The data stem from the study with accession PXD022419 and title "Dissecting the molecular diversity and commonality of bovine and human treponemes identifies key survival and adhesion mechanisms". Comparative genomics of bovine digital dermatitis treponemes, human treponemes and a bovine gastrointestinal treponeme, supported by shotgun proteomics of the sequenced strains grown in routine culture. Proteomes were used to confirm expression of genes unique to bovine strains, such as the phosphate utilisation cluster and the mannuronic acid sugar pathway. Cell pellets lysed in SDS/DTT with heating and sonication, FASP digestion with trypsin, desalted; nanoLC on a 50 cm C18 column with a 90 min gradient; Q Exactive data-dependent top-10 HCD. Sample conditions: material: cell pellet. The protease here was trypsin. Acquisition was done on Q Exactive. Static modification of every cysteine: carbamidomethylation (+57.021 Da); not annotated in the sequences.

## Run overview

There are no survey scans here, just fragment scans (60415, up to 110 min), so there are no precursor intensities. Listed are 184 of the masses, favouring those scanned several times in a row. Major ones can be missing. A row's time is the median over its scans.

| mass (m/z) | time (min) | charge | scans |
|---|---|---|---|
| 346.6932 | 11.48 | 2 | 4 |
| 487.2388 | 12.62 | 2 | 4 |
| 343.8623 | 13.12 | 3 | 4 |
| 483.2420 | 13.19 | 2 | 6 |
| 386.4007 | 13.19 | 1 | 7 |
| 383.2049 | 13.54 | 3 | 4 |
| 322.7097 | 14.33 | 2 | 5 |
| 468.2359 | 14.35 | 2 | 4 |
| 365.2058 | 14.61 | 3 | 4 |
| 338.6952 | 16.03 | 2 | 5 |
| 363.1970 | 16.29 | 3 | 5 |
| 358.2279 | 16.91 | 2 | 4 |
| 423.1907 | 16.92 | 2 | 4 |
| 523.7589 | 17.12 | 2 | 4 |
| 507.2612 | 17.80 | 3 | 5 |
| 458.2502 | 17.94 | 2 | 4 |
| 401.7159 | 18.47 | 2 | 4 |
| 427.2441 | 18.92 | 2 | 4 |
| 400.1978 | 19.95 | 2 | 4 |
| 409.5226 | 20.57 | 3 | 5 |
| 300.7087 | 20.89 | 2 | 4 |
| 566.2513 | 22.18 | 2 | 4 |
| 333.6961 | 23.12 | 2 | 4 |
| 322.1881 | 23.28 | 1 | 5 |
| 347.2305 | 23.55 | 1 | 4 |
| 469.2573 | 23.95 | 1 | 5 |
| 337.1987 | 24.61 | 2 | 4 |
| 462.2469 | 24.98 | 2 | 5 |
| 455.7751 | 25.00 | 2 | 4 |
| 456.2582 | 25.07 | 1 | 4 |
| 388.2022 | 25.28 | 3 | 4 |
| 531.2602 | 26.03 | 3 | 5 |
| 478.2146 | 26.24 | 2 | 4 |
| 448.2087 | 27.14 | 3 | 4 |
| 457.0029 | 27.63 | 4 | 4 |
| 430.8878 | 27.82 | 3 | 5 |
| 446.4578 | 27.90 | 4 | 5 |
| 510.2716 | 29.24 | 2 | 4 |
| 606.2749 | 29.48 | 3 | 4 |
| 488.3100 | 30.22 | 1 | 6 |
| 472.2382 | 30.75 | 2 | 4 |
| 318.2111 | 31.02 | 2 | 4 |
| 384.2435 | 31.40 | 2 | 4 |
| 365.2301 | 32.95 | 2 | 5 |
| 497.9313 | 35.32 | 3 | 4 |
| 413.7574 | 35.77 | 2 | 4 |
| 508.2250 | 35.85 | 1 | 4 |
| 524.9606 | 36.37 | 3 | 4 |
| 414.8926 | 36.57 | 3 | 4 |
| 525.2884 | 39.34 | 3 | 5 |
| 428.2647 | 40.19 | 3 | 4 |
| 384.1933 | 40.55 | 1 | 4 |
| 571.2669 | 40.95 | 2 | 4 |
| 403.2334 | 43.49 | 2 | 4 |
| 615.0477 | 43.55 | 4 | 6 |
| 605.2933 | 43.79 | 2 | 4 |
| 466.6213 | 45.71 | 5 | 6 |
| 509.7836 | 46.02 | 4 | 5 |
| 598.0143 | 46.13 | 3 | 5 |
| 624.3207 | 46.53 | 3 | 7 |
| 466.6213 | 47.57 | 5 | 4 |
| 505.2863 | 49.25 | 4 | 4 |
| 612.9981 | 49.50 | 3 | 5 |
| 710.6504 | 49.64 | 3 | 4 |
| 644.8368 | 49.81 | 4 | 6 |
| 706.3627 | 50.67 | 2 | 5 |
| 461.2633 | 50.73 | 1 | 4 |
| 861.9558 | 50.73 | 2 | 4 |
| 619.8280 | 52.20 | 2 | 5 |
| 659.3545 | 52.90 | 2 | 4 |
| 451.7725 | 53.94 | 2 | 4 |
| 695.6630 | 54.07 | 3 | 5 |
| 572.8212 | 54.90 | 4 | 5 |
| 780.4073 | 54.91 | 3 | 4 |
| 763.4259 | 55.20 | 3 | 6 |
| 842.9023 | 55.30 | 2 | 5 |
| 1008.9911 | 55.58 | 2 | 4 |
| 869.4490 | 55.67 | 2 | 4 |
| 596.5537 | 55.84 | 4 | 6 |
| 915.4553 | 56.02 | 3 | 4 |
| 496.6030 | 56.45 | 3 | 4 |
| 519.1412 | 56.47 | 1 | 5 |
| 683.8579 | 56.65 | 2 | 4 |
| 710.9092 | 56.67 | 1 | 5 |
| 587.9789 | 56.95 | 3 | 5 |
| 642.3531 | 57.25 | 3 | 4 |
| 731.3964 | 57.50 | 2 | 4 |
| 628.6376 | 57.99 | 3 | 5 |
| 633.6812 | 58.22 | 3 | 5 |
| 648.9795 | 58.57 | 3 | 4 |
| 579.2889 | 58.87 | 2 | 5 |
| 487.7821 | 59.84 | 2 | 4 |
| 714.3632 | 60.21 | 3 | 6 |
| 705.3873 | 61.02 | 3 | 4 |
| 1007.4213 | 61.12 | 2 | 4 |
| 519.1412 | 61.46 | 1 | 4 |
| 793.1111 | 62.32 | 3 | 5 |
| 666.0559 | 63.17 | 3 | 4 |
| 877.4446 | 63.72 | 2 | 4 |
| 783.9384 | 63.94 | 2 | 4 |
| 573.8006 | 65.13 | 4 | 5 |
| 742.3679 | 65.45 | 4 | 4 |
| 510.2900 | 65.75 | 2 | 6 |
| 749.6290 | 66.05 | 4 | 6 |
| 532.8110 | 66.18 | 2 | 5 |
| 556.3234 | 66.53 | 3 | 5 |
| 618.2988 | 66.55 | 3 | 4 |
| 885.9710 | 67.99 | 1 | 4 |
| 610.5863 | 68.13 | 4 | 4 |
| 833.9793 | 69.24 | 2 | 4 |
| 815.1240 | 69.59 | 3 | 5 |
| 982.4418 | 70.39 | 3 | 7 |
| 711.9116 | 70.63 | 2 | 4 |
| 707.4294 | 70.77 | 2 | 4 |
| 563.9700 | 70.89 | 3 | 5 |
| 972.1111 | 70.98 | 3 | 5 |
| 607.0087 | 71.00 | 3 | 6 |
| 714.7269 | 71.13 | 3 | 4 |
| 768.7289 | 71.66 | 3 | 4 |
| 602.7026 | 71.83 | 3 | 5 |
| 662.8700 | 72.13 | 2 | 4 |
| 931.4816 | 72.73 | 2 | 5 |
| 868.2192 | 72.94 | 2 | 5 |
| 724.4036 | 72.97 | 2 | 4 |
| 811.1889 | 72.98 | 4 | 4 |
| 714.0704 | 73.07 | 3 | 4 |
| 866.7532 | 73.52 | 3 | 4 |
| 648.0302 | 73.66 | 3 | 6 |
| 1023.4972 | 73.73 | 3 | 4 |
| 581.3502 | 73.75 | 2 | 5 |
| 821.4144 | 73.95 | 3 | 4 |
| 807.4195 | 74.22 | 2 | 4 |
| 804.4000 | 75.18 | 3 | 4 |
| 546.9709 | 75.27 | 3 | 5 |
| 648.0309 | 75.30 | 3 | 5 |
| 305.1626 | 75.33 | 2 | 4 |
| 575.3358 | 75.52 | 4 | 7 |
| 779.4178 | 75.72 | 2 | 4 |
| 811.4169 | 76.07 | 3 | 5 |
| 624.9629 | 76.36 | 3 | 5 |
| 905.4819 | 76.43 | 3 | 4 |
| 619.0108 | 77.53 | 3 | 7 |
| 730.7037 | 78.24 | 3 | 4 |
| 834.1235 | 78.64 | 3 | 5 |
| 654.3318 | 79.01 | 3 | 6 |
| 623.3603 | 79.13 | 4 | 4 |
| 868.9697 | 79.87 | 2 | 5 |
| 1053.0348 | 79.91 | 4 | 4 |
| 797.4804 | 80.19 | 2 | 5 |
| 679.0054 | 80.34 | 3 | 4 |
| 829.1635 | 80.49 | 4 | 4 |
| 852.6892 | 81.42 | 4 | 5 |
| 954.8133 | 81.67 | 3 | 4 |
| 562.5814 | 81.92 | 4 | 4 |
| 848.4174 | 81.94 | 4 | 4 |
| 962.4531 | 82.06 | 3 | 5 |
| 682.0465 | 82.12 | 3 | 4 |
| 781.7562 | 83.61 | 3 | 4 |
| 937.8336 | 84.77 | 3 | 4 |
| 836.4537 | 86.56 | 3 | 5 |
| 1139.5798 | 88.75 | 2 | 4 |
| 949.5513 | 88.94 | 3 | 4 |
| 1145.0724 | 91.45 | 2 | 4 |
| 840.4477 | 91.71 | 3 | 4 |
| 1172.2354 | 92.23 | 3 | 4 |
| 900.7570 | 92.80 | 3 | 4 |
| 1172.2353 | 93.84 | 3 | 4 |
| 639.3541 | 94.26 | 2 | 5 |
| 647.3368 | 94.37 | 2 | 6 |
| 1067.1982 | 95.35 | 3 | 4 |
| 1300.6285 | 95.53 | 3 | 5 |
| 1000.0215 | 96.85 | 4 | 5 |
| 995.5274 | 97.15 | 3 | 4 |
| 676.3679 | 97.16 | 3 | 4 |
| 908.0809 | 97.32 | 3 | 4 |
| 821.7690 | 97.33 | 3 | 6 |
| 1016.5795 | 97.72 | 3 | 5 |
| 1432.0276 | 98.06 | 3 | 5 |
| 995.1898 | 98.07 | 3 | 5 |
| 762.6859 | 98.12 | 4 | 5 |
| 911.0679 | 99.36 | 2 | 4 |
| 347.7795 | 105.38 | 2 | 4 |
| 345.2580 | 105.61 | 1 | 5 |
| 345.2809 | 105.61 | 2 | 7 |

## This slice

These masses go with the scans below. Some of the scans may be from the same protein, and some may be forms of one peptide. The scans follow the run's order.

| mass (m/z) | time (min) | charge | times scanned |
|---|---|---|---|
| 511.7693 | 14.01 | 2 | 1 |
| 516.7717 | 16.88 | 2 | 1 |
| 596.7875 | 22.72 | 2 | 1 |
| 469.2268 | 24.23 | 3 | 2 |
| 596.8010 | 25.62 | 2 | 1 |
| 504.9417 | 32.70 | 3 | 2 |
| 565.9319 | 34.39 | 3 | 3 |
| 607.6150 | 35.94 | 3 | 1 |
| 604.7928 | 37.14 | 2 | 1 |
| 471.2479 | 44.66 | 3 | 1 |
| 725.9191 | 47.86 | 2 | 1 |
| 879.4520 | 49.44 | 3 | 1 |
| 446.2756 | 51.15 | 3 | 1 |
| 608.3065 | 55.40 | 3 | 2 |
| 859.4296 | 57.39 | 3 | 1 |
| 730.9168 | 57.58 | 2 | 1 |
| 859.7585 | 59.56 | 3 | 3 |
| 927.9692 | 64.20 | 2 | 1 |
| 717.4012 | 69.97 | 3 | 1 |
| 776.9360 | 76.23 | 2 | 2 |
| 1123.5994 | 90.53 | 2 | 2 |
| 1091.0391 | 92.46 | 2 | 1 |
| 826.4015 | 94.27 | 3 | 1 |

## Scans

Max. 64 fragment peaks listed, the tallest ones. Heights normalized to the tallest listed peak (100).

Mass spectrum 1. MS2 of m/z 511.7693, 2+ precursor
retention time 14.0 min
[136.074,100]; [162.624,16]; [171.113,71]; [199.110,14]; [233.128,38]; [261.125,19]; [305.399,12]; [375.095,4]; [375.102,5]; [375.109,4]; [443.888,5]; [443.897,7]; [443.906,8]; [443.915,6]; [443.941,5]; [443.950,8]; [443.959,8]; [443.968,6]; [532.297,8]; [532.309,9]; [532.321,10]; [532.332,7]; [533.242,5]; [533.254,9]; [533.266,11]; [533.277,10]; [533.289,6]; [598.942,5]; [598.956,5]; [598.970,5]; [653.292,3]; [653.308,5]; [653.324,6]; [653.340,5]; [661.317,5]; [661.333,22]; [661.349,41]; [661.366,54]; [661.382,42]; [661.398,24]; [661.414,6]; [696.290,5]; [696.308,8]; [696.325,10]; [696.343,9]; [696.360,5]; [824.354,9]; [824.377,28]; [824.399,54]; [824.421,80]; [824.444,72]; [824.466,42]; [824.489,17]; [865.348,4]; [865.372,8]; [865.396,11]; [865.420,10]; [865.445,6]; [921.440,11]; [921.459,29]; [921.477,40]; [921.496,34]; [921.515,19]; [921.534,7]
Possible identities:
  TPYEQTRK (98%)
From: Phosphoribosylformylglycinamidine synthase (FUT82_14720, A0AAE6M7T7, Treponema phagedenis)
Peak assignments: 136.07 imm. Y, 171.11 a2, 199.11 b2, 532.32 y4, 661.37 y5, 824.42 y6, 921.48 y7

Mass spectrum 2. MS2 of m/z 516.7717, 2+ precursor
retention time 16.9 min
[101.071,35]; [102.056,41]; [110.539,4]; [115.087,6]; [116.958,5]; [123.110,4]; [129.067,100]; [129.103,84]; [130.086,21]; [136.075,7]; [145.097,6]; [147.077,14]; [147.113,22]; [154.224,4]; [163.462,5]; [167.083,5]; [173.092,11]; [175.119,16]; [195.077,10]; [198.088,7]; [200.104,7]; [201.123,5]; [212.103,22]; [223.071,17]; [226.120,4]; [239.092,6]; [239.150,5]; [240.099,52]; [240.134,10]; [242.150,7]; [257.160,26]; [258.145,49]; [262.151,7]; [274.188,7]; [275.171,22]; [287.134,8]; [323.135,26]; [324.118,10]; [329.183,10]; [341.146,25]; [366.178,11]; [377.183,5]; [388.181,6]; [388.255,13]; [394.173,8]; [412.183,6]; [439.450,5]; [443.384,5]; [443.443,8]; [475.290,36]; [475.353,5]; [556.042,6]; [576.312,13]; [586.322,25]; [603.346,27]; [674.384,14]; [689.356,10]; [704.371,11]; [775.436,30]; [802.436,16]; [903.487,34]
Possible identities:
  EQTAQSLQK (99%)
From: Phosphoribosylformylglycinamidine synthase (FUT82_14720, A0AAE6M7T7, Treponema phagedenis)
Peak assignments: 101.07 imm. Q, 102.06 a1, 129.10 y1-18, 130.09 y1-17, 145.10 internal TA-28, 147.11 y1, 173.09 internal TA, 200.10 internal AQ, 201.12 internal SL, 240.10 b2-18, 242.15 internal LQ, 257.16 y2-18, 258.15 y2-17, 275.17 y2, 287.13 internal AQS, 329.18 y6-17^2+, 341.15 b3-18, 388.18 internal TAQS, 388.26 y3, 412.18 b4-18, 475.29 y4, 586.32 y5-17, 603.35 y5, 674.38 y6, 775.44 y7, 903.49 y8

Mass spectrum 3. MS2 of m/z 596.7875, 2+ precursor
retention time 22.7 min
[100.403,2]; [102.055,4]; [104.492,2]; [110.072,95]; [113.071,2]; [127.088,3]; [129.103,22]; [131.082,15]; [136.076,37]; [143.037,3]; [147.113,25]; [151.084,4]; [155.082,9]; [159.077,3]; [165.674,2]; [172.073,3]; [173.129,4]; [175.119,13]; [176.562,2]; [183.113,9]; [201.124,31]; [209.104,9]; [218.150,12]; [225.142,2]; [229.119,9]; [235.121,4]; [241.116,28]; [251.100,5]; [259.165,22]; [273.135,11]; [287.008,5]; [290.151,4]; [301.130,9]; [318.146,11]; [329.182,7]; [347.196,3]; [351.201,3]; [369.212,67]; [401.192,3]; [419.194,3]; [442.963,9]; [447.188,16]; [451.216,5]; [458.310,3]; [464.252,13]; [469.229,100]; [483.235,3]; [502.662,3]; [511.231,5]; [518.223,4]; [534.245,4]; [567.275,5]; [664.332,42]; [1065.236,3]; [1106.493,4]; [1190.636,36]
Possible identities:
  EVYHPGYEAK (99%)
From: Phosphoribosylformylglycinamidine synthase (FUT82_14720, A0AAE6M7T7, Treponema phagedenis)
Peak assignments: 102.06 a1, 110.07 imm. H, 129.10 y1-18, 136.08 imm. Y, 147.11 y1, 201.12 a2, 218.15 y2, 229.12 b2, 318.15 internal PGY, 329.18 y3-18, 347.20 y3, 447.19 internal PGYE, 511.23 b4-18, 518.22 internal PGYEA, 567.28 y5, 664.33 y6

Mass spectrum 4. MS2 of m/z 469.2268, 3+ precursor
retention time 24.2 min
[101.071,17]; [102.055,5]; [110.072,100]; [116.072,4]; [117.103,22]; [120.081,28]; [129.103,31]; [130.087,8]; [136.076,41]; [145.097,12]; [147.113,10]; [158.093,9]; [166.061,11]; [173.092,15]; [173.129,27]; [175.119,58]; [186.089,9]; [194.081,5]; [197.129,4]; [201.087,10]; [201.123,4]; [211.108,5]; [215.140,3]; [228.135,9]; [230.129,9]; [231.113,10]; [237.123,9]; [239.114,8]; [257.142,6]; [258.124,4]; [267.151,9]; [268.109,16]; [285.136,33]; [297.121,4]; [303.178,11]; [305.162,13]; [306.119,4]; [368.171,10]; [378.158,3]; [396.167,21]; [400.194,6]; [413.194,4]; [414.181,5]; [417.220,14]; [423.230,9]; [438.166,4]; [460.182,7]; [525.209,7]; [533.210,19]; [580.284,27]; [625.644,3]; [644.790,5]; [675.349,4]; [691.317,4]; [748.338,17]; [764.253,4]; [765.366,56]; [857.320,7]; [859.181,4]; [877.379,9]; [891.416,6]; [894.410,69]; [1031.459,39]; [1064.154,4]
Possible identities:
  VQFHEGQYNQR (99%)
From: Phosphoribosylformylglycinamidine synthase (FUT82_14720, A0AAE6M7T7, Treponema phagedenis)
Peak assignments: 101.07 imm. Q, 102.06 imm. E, 110.07 imm. H, 120.08 imm. F, 136.08 imm. Y, 158.09 y1-17, 175.12 y1, 186.09 internal GQ, 211.11 b2-17, 228.14 b2, 257.14 internal FH-28, 285.14 internal FH, 303.18 y2, 396.17 internal FHE-18, 400.19 y3-17, 413.19 internal QFH, 414.18 internal FHE, 417.22 y3, 580.28 y4, 644.79 y10-18^2+, 691.32 y5-17, 748.34 y6-17, 765.37 y6, 877.38 y7-17, 894.41 y7, 1031.46 y8

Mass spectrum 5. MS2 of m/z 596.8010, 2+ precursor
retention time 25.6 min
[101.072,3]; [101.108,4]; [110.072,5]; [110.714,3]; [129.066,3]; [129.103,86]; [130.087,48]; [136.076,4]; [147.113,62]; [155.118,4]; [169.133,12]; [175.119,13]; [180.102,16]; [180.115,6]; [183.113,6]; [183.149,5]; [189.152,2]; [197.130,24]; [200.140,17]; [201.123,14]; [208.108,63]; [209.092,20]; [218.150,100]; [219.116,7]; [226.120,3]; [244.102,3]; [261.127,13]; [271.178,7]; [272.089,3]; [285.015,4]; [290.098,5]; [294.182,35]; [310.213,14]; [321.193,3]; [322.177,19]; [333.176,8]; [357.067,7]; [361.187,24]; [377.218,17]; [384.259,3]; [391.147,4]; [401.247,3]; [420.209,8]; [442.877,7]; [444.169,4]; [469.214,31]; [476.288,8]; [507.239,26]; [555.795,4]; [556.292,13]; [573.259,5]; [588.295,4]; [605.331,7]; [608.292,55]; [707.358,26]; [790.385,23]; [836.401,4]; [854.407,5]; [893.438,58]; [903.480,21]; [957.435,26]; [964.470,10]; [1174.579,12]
Possible identities:
  QPLM(+15.99)VTSSDAK (99%)
From: Small ribosomal subunit protein uS9 (rpsI, A0A0B7GPX1, Treponema phagedenis)
Peak assignments: 101.07 a1, 101.11 imm. K, 129.10 y1-18, 130.09 y1-17, 147.11 y1, 200.14 y2-18, 201.12 y2-17, 208.11 b2-18, 209.09 b2-17, 218.15 y2, 226.12 b2, 261.13 internal LM(+15.99), 272.09 internal SSD-18, 290.10 internal SSD, 321.19 b3-18, 322.18 b3-17, 333.18 y3, 391.15 internal TSSD, 420.21 y4, 469.21 b4-17, 507.24 y5, 588.30 prec-17^2+, 608.29 y6, 707.36 y7, 854.41 y8, 903.48 y9-64, 957.44 b9-18

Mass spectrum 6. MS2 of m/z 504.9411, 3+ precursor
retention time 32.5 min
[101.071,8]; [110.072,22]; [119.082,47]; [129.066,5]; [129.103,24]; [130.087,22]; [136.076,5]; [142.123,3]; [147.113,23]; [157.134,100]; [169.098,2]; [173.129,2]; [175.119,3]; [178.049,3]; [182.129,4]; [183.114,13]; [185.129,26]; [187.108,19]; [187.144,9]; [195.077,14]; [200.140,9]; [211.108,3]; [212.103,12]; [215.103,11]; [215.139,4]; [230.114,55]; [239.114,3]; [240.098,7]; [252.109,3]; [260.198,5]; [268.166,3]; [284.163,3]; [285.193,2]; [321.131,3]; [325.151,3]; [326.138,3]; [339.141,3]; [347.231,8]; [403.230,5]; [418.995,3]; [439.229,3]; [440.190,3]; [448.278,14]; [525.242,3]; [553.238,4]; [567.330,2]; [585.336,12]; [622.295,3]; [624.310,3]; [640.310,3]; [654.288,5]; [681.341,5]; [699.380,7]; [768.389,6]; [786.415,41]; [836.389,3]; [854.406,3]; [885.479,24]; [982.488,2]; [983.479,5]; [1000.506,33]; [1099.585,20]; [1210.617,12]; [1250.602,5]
Possible identities:
  ALTQVDVSNHTSLK (99%)
From: Small ribosomal subunit protein uS9 (rpsI, A0A0B7GPX1, Treponema phagedenis)
Peak assignments: 101.07 imm. Q, 110.07 imm. H, 129.10 y1-18, 130.09 y1-17, 147.11 y1, 157.13 a2, 169.10 internal VS-18, 185.13 b2, 187.11 internal VS, 187.14 internal LT-28, 212.10 internal TQ-18, 215.10 internal VD, 215.14 internal LT, 230.11 internal TQ, 239.11 internal HT, 252.11 internal NH, 260.20 y2, 268.17 b3-18, 284.16 y5-18^2+, 321.13 internal SNH-18, 339.14 internal SNH, 347.23 y3, 439.23 internal HTSL, 440.19 internal SNHT, 448.28 y4, 567.33 y5-18, 585.34 y5, 699.38 y6, 768.39 y7-18, 786.42 y7, 885.48 y8, 982.49 y9-18, 983.48 y9-17, 1000.51 y9, 1099.59 y10, 1210.62 y11-17

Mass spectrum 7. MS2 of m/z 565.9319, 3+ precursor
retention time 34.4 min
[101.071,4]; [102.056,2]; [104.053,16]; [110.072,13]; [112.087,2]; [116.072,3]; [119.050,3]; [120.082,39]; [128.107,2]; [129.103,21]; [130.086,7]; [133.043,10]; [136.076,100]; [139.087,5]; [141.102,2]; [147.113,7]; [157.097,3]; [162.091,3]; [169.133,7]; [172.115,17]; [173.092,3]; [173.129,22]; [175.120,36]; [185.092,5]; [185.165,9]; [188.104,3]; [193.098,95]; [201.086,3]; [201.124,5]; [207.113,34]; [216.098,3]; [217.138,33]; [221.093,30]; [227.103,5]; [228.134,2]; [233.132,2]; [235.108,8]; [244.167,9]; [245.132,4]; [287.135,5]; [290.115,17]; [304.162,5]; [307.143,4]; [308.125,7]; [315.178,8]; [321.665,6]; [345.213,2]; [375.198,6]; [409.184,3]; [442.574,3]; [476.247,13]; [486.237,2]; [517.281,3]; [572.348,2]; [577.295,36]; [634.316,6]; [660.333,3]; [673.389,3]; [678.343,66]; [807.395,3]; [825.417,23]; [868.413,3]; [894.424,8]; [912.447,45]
Possible identities: not identified

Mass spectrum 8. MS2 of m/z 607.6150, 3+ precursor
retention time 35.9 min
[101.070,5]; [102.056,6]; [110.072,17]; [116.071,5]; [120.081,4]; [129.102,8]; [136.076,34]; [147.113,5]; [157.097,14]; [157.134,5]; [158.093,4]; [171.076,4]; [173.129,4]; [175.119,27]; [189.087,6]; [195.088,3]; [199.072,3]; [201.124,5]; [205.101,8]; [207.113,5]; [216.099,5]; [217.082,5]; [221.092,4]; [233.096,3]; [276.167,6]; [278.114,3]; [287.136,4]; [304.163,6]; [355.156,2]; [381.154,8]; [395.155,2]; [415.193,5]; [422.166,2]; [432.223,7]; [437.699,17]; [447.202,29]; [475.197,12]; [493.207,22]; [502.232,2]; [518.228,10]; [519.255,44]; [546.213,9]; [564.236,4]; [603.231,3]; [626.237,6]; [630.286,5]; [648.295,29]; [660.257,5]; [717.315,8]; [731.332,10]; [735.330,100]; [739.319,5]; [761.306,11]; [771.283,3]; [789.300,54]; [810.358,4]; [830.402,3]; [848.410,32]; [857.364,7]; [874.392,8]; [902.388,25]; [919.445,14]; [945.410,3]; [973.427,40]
Possible identities:
  YGGMHGGEIALSESQER (99%)
From: Phosphoribosylformylglycinamidine synthase (FUT82_14720, A0AAE6M7T7, Treponema phagedenis)
Peak assignments: 101.07 imm. Q, 102.06 imm. E, 110.07 imm. H, 136.08 imm. Y, 158.09 y1-17, 173.13 internal LS-28, 175.12 y1, 189.09 internal SE-28, 195.09 internal HG, 199.07 internal SE-18, 201.12 internal LS, 216.10 internal SQ, 217.08 internal SE, 221.09 b2, 278.11 b3, 287.14 y2-17, 304.16 y2, 381.15 internal HGGE, 395.16 b8^2+, 415.19 y3-17, 432.22 y3, 502.23 y4-17, 519.26 y4, 546.21 b5, 603.23 b6, 630.29 y5-18, 648.30 y5, 660.26 b7, 717.32 y6-18, 735.33 y6, 761.31 a8, 771.28 b8-18, 789.30 b8, 830.40 y7-18, 848.41 y7, 874.39 a9, 902.39 b9, 919.45 y8, 973.43 b10

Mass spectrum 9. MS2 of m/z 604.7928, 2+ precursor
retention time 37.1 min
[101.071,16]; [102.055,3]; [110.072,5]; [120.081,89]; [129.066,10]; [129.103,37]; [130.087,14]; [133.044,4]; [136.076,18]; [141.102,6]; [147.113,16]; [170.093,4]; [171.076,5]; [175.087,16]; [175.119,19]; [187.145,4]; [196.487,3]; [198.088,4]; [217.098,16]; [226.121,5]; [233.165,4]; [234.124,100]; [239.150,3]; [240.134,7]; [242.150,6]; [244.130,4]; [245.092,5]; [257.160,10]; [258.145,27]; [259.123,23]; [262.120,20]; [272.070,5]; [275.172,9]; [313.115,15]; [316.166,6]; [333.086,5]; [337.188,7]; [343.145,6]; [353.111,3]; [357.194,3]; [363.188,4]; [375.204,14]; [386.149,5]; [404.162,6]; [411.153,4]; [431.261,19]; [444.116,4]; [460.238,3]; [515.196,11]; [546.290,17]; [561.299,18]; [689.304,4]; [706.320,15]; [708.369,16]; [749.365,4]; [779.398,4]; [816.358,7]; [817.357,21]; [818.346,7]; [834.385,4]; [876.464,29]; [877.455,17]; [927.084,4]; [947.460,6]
Possible identities:
  NFLQCN(+0.98)GVQK (99%)
From: Phosphoribosylformylglycinamidine synthase (FUT82_14720, A0AAE6M7T7, Treponema phagedenis)
Peak assignments: 101.07 imm. Q, 120.08 imm. F, 129.10 y1-18, 130.09 y1-17, 133.04 imm. C(cam), 147.11 y1, 234.12 a2, 242.15 internal LQ, 245.09 b2-17, 257.16 y2-18, 258.15 y2-17, 262.12 b2, 275.17 y2, 333.09 internal CN(+0.98)G, 357.19 b3-18, 375.20 b3, 431.26 y4, 546.29 y5, 706.32 y6, 817.36 y7-17, 834.39 y7, 947.46 y8

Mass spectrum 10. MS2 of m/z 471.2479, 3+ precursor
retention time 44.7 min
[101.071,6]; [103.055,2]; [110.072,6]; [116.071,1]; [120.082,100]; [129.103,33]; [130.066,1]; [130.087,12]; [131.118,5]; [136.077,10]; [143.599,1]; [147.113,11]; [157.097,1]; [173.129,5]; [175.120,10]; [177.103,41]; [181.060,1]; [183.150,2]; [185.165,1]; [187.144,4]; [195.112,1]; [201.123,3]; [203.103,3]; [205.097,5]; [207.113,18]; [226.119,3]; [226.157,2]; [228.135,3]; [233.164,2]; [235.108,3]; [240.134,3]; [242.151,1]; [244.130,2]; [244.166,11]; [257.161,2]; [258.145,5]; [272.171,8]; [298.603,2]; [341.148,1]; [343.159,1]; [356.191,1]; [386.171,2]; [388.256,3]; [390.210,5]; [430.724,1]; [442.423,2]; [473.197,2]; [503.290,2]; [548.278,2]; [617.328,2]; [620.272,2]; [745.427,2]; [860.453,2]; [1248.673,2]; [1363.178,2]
Possible identities:
  GFISFDKNDLQK (99%)
From: Phosphoribosylformylglycinamidine synthase (FUT82_14720, A0AAE6M7T7, Treponema phagedenis)
Peak assignments: 101.07 imm. Q, 120.08 imm. F, 129.10 y1-18, 130.09 y1-17, 147.11 y1, 173.13 internal IS-28, 177.10 a2, 201.12 internal IS, 205.10 b2, 207.11 internal SF-28, 235.11 internal SF, 242.15 internal LQ, 244.13 internal DK, 257.16 y2-18, 258.15 y2-17, 388.26 y3, 430.72 y7^2+, 473.20 internal DKND, 503.29 y4, 617.33 y5, 745.43 y6, 860.45 y7

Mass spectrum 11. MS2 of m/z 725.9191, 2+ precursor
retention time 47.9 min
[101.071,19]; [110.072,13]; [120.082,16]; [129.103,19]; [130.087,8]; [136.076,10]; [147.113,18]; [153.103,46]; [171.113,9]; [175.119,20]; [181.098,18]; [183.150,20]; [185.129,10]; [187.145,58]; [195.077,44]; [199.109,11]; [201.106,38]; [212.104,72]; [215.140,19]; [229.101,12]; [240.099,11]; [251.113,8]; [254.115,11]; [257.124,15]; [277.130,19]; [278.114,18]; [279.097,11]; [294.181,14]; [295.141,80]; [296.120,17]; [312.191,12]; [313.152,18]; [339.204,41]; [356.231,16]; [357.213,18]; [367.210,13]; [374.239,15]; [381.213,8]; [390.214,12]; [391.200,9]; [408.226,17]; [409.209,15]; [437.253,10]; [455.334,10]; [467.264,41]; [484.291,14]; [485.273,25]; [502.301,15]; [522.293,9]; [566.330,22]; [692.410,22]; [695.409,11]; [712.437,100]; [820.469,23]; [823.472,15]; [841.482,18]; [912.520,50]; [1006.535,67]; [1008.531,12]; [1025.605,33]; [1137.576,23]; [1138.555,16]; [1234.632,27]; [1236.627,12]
Possible identities:
  NPTLLAEPIQQVK (99%)
From: Uncharacterized protein (TPHV1_10190, A0A0B7GSQ5, Treponema phagedenis)
Peak assignments: 101.07 imm. Q, 129.10 y1-18, 130.09 y1-17, 147.11 y1, 171.11 internal PT-28, 181.10 internal PT-18, 185.13 internal LA, 195.08 b2-17, 199.11 internal PT, 212.10 b2, 257.12 internal QQ, 295.14 b3-18, 313.15 b3, 339.20 internal PIQ, 356.23 y3-18, 357.21 y3-17, 374.24 y3, 408.23 b4-18, 409.21 b4-17, 467.26 internal PIQQ, 484.29 y4-18, 485.27 y4-17, 502.30 y4, 522.29 b5-17, 566.33 internal PIQQV, 695.41 y6-17, 712.44 y6, 823.47 y7-18, 841.48 y7, 912.52 y8, 1025.61 y9
Another precursor seems to contribute: TLPMGEQGVVYVR [z=2] - 175.12 y1, 215.14 b2, 312.19 b3, 437.25 y3, 692.41 y6, 820.47 y7, 1006.54 y9, 1137.58 y10, 1234.63 y11

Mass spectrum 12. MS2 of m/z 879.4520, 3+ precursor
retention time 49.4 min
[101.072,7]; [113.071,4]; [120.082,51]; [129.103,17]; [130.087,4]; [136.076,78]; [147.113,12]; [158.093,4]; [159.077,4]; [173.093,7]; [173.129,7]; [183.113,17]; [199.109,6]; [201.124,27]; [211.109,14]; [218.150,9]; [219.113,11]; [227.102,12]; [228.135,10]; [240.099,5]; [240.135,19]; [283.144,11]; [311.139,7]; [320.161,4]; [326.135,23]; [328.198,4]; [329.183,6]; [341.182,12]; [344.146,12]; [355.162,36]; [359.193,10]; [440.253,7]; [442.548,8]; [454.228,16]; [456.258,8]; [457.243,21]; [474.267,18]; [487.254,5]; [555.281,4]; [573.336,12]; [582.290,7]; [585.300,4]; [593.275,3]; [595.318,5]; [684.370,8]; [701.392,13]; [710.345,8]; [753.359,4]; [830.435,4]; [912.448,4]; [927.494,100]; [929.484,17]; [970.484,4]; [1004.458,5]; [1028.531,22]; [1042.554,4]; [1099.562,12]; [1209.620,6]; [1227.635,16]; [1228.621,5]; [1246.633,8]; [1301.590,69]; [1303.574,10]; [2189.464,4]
Possible identities:
  GTVTVNNKDINAYFATPEQVQQAK (99%)
From: Small ribosomal subunit protein uS9 (rpsI, A0A0B7GPX1, Treponema phagedenis)
Peak assignments: 101.07 imm. Q, 120.08 imm. F, 129.10 y1-18, 130.09 y1-17, 136.08 imm. Y, 147.11 y1, 159.08 b2, 173.09 internal AT, 199.11 internal TP, 201.12 y2-17, 218.15 y2, 219.11 internal FA, 227.10 internal PE, 228.14 internal IN, 240.14 b3-18, 283.14 internal YF-28, 311.14 internal YF, 320.16 internal FAT, 328.20 y3-18, 329.18 y3-17, 341.18 b4-18, 355.16 internal PEQ, 359.19 b4, 440.25 b5-18, 454.23 internal PEQV, 456.26 y4-18, 457.24 y4-17, 474.27 y4, 555.28 b6-17, 573.34 y5, 582.29 internal PEQVQ, 684.37 y6-17, 701.39 y6, 710.35 internal PEQVQQ, 830.44 y7, 912.45 b9-17, 927.49 y8, 1028.53 y9, 1042.55 b10, 1099.56 y10, 1209.62 b12-18, 1227.64 b12, 1228.62 y11-18, 1246.63 y11

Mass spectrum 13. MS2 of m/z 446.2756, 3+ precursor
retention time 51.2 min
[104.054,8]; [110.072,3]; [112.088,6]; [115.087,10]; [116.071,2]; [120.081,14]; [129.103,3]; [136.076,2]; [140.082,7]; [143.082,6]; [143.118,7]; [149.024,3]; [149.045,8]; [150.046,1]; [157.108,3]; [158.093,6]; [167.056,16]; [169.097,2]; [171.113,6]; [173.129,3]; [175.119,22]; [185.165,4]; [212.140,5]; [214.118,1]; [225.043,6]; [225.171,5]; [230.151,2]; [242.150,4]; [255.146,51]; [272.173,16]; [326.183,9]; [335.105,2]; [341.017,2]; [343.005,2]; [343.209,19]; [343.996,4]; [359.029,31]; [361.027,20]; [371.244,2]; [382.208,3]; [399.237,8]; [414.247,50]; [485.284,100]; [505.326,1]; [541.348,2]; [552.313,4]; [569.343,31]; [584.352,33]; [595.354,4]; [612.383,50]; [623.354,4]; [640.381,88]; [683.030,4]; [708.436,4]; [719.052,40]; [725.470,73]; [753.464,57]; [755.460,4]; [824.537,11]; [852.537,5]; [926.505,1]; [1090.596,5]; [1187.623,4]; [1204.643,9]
Possible identities:
  RLELGALVAAAPR (99%)
From: Phosphoribosylformylglycinamidine synthase (FUT82_14720, A0AAE6M7T7, Treponema phagedenis)
Peak assignments: 112.09 imm. R-17, 115.09 internal AA-28, 143.08 internal AA, 143.12 internal LG-28, 157.11 y1-18, 158.09 y1-17, 169.10 internal AP, 171.11 internal LG, 175.12 y1, 214.12 internal AAA, 242.15 internal LGA, 255.15 y2-17, 272.17 y2, 326.18 y3-17, 343.21 y3, 371.24 a3, 382.21 b3-17, 399.24 b3, 414.25 y4, 485.28 y5, 541.35 a5, 552.31 b5-17, 569.34 b5, 584.35 y6, 612.38 a6, 623.35 b6-17, 640.38 b6, 725.47 a7, 753.46 b7, 824.54 a8, 852.54 b8

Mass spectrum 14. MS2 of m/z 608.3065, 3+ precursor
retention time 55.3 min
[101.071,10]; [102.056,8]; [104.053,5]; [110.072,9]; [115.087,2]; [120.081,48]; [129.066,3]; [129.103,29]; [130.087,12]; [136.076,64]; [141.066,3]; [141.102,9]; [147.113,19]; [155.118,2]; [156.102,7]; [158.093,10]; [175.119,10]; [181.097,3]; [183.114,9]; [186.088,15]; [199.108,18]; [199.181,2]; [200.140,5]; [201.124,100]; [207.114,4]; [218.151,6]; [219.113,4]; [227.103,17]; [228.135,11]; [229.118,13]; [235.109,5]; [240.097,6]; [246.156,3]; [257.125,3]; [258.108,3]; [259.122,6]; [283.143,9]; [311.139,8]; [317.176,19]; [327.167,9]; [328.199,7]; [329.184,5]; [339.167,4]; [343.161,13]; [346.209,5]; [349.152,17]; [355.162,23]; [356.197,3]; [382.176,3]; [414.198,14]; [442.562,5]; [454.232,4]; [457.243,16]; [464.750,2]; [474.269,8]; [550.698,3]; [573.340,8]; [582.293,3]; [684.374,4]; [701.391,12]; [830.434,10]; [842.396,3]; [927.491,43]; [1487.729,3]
Relative to scan 12, the neutral mass is about 813.44 Da lighter. Shared peaks include scan 12's y1, y2, y4, y5, y6, y7 and y8. Shifted by that mass: that scan's b10 to 229.12 (b2 here), b12 to 414.20 (b4 here).
Possible identities:
  DINAYFATPEQVQQAK (99%)
From: Small ribosomal subunit protein uS9 (rpsI, A0A0B7GPX1, Treponema phagedenis)
Peak assignments: 101.07 imm. Q, 102.06 imm. E, 120.08 imm. F, 129.10 y1-18, 130.09 y1-17, 136.08 imm. Y, 147.11 y1, 158.09 internal NA-28, 181.10 internal TP-18, 186.09 internal NA, 199.11 internal TP, 200.14 y2-18, 201.12 a2, 207.11 internal AY-28, 218.15 y2, 219.11 internal FA, 227.10 internal PE, 228.14 internal IN, 229.12 b2, 235.11 internal AY, 240.10 internal EQ-18, 257.13 internal QQ, 258.11 internal EQ, 283.14 internal YF-28, 311.14 internal YF, 328.20 y3-18, 329.18 y3-17, 343.16 b3, 346.21 y3, 349.15 internal NAY, 355.16 internal PEQ, 382.18 internal AYF, 414.20 b4, 454.23 internal PEQV, 457.24 y4-17, 474.27 y4, 573.34 y5, 684.37 y6-17, 701.39 y6, 830.43 y7, 927.49 y8

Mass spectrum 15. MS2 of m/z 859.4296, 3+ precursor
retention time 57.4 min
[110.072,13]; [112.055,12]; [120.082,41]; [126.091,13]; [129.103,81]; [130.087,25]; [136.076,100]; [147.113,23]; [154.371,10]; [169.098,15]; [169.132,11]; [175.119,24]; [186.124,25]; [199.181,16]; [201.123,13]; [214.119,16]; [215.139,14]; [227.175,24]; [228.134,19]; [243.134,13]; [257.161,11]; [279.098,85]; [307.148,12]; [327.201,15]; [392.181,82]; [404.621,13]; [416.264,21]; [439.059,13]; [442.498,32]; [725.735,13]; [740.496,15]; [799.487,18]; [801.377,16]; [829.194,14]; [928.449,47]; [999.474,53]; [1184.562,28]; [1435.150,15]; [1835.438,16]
Possible identities:
  YDIIINVYGGGLNGQAGACSHGIAR (90%)
From: Small ribosomal subunit protein uS9 (rpsI, A0A0B7GPX1, Treponema phagedenis)
Peak assignments: 110.07 imm. H, 136.08 imm. Y, 175.12 y1, 186.12 internal NV-28, 199.18 internal II-28, 214.12 internal NV, 227.18 internal II, 228.13 internal IN, 279.10 b2, 327.20 internal INV, 392.18 b3, 416.26 y4, 928.45 y9, 999.47 y10, 1184.56 y12

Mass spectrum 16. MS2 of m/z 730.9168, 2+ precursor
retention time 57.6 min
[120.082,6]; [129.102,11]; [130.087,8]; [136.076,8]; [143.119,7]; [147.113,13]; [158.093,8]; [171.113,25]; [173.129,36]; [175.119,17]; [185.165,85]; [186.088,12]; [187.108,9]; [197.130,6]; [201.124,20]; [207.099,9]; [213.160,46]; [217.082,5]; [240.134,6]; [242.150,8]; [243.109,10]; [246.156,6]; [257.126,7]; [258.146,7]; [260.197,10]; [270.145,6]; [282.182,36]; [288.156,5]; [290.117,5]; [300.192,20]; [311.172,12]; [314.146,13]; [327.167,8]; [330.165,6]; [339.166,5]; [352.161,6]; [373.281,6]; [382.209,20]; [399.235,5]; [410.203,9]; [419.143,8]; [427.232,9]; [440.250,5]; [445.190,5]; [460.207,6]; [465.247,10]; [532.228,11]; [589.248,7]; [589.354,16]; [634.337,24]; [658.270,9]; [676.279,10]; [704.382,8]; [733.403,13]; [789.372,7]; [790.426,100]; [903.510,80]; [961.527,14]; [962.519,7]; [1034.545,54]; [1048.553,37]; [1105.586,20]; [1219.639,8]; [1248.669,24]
Possible identities:
  IVSLSGLSDSEIIK (99%)
From: Phosphoribosylformylglycinamidine synthase (FUT82_14720, A0AAE6M7T7, Treponema phagedenis)
Peak assignments: 129.10 y1-18, 130.09 y1-17, 147.11 y1, 185.17 a2, 213.16 b2, 240.13 internal LSG-18, 258.15 internal LSG, 260.20 y2, 270.15 internal SLS-18, 282.18 b3-18, 288.16 internal SLS, 300.19 b3, 330.17 internal SEI, 373.28 y3, 419.14 internal SDSE, 589.35 y5, 704.38 y6, 961.53 y9, 1048.55 y10, 1248.67 y12
Another precursor seems to contribute: LGANAMLGVSMAVAR [z=2] - 171.11 b2, 175.12 y1, 242.15 b3, 246.16 y2, 427.23 b5, 634.34 y6, 733.40 y7, 790.43 y8, 903.51 y9, 1034.55 y10, 1105.59 y11

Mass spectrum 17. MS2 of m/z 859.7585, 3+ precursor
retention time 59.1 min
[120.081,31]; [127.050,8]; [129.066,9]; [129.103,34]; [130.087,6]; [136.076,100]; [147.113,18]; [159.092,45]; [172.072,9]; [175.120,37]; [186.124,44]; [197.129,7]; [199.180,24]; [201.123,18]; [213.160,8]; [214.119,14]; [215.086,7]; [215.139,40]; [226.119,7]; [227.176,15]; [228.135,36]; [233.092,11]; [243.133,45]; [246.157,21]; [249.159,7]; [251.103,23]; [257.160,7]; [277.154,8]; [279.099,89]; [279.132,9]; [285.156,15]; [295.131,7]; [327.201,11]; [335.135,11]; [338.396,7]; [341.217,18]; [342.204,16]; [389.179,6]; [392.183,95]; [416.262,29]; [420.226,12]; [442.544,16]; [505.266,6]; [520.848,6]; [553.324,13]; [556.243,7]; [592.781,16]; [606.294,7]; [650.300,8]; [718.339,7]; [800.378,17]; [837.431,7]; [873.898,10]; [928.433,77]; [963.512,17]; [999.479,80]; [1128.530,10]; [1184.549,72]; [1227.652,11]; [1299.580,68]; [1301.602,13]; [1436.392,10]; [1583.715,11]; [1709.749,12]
Against scan 15, this peptide measures about 0.99 Da heavier. Recurring here: that scan's b2, b3, y1, y4, y9, y10 and y12.
Possible identities:
  YDIIINVYGGGLN(+0.98)GQAGACSHGIAR (99%)
From: Small ribosomal subunit protein uS9 (rpsI, A0A0B7GPX1, Treponema phagedenis)
Peak assignments: 129.07 internal AG, 136.08 imm. Y, 172.07 internal GGG, 175.12 y1, 186.12 internal NV-28, 199.18 internal II-28, 214.12 internal NV, 227.18 internal II, 228.14 internal IN, 246.16 y2, 251.10 a2, 279.10 b2, 285.16 internal GGGL, 327.20 internal INV, 335.14 internal YGGG, 341.22 internal IIN, 342.20 internal DII, 392.18 b3, 416.26 y4, 505.27 b4, 553.32 y5, 592.78 y12^2+, 650.30 y13^2+, 800.38 y7, 873.90 y18^2+, 928.43 y9, 999.48 y10, 1184.55 y12, 1299.58 y13, 1583.72 y17

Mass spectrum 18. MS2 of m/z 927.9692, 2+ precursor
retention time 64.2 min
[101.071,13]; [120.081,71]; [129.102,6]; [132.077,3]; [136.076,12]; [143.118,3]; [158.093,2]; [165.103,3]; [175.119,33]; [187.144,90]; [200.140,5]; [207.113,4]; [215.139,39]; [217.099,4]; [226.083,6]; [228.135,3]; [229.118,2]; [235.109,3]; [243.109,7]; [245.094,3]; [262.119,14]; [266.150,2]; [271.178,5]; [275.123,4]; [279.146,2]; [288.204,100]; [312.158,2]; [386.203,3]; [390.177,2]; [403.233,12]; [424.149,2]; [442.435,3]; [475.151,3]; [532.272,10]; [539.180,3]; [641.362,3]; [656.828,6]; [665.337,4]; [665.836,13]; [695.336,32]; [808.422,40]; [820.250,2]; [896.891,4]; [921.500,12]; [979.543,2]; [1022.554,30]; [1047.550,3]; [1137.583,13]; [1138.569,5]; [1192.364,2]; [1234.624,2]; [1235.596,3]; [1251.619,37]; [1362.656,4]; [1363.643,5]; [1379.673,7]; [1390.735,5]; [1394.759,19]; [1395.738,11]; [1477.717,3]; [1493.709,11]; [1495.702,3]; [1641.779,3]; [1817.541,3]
Possible identities:
  TLFNQNDTILYEDLR (99%)
From: Phosphoribosylformylglycinamidine synthase (FUT82_14720, A0AAE6M7T7, Treponema phagedenis)
Peak assignments: 101.07 imm. Q, 120.08 imm. F, 136.08 imm. Y, 158.09 y1-17, 175.12 y1, 187.14 a2, 215.14 b2, 229.12 internal DL, 243.11 internal NQ, 262.12 internal FN, 271.18 y2-17, 288.20 y2, 386.20 y3-17, 390.18 internal FNQ, 403.23 y3, 532.27 y4, 695.34 y5, 808.42 y6, 921.50 y7, 1022.55 y8, 1137.58 y9, 1251.62 y10, 1362.66 y11-17, 1379.67 y11, 1493.71 y12

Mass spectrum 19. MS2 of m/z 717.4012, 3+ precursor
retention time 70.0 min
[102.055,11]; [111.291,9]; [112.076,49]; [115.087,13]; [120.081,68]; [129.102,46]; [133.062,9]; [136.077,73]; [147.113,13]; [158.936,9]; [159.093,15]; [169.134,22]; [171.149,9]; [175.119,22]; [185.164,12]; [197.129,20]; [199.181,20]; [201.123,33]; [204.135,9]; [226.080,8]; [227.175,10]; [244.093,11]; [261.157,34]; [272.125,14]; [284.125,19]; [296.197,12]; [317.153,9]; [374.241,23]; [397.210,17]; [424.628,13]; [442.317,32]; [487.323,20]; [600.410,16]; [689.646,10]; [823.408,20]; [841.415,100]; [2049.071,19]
Possible identities:
  ENVVRENPVEGDLVLLLGGK (90%)
From: Phosphoribosylformylglycinamidine synthase (FUT82_14720, A0AAE6M7T7, Treponema phagedenis)
Peak assignments: 102.06 a1, 129.10 y1-18, 147.11 y1, 204.14 y2, 226.08 b2-18, 244.09 b2, 261.16 y3, 374.24 y4, 487.32 y5, 600.41 y6, 823.41 b7-18, 841.42 b7

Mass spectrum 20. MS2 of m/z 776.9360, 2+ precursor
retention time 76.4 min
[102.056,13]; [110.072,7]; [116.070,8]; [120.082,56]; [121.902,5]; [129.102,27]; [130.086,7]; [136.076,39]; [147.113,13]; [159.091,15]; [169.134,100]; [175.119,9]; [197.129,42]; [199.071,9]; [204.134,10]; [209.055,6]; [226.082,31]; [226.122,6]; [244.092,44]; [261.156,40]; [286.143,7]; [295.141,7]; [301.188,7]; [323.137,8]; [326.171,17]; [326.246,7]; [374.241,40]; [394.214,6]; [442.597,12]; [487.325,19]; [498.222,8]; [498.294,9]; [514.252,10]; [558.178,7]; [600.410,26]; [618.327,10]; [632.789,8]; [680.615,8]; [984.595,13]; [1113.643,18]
Relative to scan 19, this peptide measures about 597.32 Da lighter. Recurring here: that scan's b2, y1, y2, y3, y4, y5 and y6.
Possible identities:
  ENPVEGDLVLLLGGK (99%)
From: Phosphoribosylformylglycinamidine synthase (FUT82_14720, A0AAE6M7T7, Treponema phagedenis)
Peak assignments: 102.06 a1, 129.10 y1-18, 130.09 y1-17, 147.11 y1, 204.13 y2, 226.08 b2-18, 244.09 b2, 261.16 y3, 323.14 b3-18, 326.17 internal PVE, 326.25 internal LVL, 374.24 y4, 487.33 y5, 498.22 internal PVEGD, 600.41 y6, 1113.64 y11

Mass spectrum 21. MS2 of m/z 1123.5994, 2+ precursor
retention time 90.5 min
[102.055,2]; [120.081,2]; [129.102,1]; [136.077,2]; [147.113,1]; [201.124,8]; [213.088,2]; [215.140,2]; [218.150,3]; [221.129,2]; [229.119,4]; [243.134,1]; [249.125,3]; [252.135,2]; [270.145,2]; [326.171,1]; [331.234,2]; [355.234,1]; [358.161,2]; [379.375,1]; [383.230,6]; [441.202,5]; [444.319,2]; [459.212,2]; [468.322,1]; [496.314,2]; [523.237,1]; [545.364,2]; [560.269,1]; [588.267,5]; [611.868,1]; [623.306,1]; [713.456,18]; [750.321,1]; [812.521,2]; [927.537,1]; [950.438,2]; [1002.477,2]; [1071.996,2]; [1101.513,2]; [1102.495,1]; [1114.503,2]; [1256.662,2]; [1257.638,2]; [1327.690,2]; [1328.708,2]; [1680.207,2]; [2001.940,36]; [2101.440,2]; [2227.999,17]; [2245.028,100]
Possible identities:
  DLETFLSLAAEEDVPATLIAK (99%)
From: Phosphoribosylformylglycinamidine synthase (FUT82_14720, A0AAE6M7T7, Treponema phagedenis)
Peak assignments: 102.06 imm. E, 120.08 imm. F, 129.10 y1-18, 147.11 y1, 201.12 a2, 218.15 y2, 229.12 b2, 252.14 internal PAT-18, 270.15 internal PAT, 331.23 y3, 358.16 b3, 383.23 internal PATL, 441.20 b4-18, 444.32 y4, 459.21 b4, 496.31 internal PATLI, 545.36 y5, 588.27 b5-18, 713.46 y7, 812.52 y8, 927.54 y9, 1256.66 y12, 1327.69 y13

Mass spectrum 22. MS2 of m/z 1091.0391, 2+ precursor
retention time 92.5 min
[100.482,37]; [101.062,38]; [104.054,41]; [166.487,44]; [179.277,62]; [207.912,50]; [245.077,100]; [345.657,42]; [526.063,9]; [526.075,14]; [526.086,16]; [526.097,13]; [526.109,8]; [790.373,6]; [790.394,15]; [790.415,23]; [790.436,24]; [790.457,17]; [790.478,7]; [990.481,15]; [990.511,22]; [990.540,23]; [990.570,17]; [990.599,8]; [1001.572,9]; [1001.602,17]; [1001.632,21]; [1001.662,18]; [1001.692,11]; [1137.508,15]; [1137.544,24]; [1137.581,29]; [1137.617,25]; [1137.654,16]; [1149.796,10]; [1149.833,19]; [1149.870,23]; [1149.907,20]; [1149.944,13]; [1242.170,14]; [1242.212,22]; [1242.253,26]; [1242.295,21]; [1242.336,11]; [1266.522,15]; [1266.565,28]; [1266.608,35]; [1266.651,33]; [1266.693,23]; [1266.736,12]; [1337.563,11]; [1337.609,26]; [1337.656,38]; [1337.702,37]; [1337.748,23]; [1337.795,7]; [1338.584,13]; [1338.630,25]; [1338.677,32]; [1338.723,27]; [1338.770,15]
Possible identities:
  EDMLNQLAEFSLGIACTIR (90%)
From: Phosphoribosylformylglycinamidine synthase (FUT82_14720, A0AAE6M7T7, Treponema phagedenis)
Peak assignments: 104.05 imm. M, 245.08 b2, 790.42 y7, 990.54 y9, 1137.62 y10, 1266.65 y11, 1337.70 y12

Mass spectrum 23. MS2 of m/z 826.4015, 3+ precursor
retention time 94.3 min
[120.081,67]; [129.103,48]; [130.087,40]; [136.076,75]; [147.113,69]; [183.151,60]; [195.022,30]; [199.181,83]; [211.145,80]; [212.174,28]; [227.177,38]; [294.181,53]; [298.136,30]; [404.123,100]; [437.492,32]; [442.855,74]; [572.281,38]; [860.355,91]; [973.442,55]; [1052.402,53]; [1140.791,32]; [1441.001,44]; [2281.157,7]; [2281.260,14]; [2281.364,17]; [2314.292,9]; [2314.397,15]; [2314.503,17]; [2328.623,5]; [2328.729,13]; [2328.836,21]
Possible identities:
  LLPLFSMDMDDLLLCQDYFK (90%)
From: Phosphoribosylformylglycinamidine synthase (FUT82_14720, A0AAE6M7T7, Treponema phagedenis)
Peak assignments: 120.08 imm. F, 129.10 y1-18, 130.09 y1-17, 136.08 imm. Y, 147.11 y1, 183.15 internal LP-28, 199.18 a2, 211.15 internal LP, 227.18 b2, 294.18 y2, 404.12 internal CQD, 572.28 y4, 860.36 y6, 973.44 y7

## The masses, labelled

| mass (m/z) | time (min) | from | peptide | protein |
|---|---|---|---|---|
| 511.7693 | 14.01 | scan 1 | TPYEQTRK | Phosphoribosylformylglycinamidine synthase (A0AAE6M7T7) |
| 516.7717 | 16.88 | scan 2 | EQTAQSLQK | Phosphoribosylformylglycinamidine synthase (A0AAE6M7T7) |
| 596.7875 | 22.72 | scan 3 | EVYHPGYEAK | Phosphoribosylformylglycinamidine synthase (A0AAE6M7T7) |
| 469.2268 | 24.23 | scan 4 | VQFHEGQYNQR | Phosphoribosylformylglycinamidine synthase (A0AAE6M7T7) |
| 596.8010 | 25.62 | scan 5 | QPLM(+15.99)VTSSDAK | rpsI |
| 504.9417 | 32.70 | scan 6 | ALTQVDVSNHTSLK | rpsI |
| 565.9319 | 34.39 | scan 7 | unlabelled | - |
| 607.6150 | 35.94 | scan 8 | YGGMHGGEIALSESQER | Phosphoribosylformylglycinamidine synthase (A0AAE6M7T7) |
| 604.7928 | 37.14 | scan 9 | NFLQCN(+0.98)GVQK | Phosphoribosylformylglycinamidine synthase (A0AAE6M7T7) |
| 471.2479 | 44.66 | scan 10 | GFISFDKNDLQK | Phosphoribosylformylglycinamidine synthase (A0AAE6M7T7) |
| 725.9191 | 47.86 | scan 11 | NPTLLAEPIQQVK | Uncharacterized protein (A0A0B7GSQ5) |
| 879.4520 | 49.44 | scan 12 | GTVTVNNKDINAYFATPEQVQQAK | rpsI |
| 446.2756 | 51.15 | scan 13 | RLELGALVAAAPR | Phosphoribosylformylglycinamidine synthase (A0AAE6M7T7) |
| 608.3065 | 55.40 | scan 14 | DINAYFATPEQVQQAK | rpsI |
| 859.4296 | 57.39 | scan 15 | YDIIINVYGGGLNGQAGACSHGIAR | rpsI |
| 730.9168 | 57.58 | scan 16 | IVSLSGLSDSEIIK | Phosphoribosylformylglycinamidine synthase (A0AAE6M7T7) |
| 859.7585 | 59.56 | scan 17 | YDIIINVYGGGLN(+0.98)GQAGACSHGIAR | rpsI |
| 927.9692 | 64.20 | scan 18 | TLFNQNDTILYEDLR | Phosphoribosylformylglycinamidine synthase (A0AAE6M7T7) |
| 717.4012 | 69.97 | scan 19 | ENVVRENPVEGDLVLLLGGK | Phosphoribosylformylglycinamidine synthase (A0AAE6M7T7) |
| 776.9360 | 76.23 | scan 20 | ENPVEGDLVLLLGGK | Phosphoribosylformylglycinamidine synthase (A0AAE6M7T7) |
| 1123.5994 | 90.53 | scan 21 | DLETFLSLAAEEDVPATLIAK | Phosphoribosylformylglycinamidine synthase (A0AAE6M7T7) |
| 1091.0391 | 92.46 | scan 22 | EDMLNQLAEFSLGIACTIR | Phosphoribosylformylglycinamidine synthase (A0AAE6M7T7) |
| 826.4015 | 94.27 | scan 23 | LLPLFSMDMDDLLLCQDYFK | Phosphoribosylformylglycinamidine synthase (A0AAE6M7T7) |

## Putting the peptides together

- Scans 1, 2, 3, 4, 8, 9, 10, 13, 16, 18, 19, 20, 21, 22 and 23: 15 peptides of Phosphoribosylformylglycinamidine synthase (FUT82_14720, A0AAE6M7T7, Treponema phagedenis). These scans cover residues 27-36, 58-72, 83-112, 116-129, 165-196, 360-367, 399-441, 456-464, 526-542 and 551-571 of its 1217 residues.
- Scans 5, 6, 12, 14, 15 and 17: 5 peptides of Small ribosomal subunit protein uS9 (rpsI, A0A0B7GPX1, Treponema phagedenis). These scans cover residues 25-98 of its 129 residues.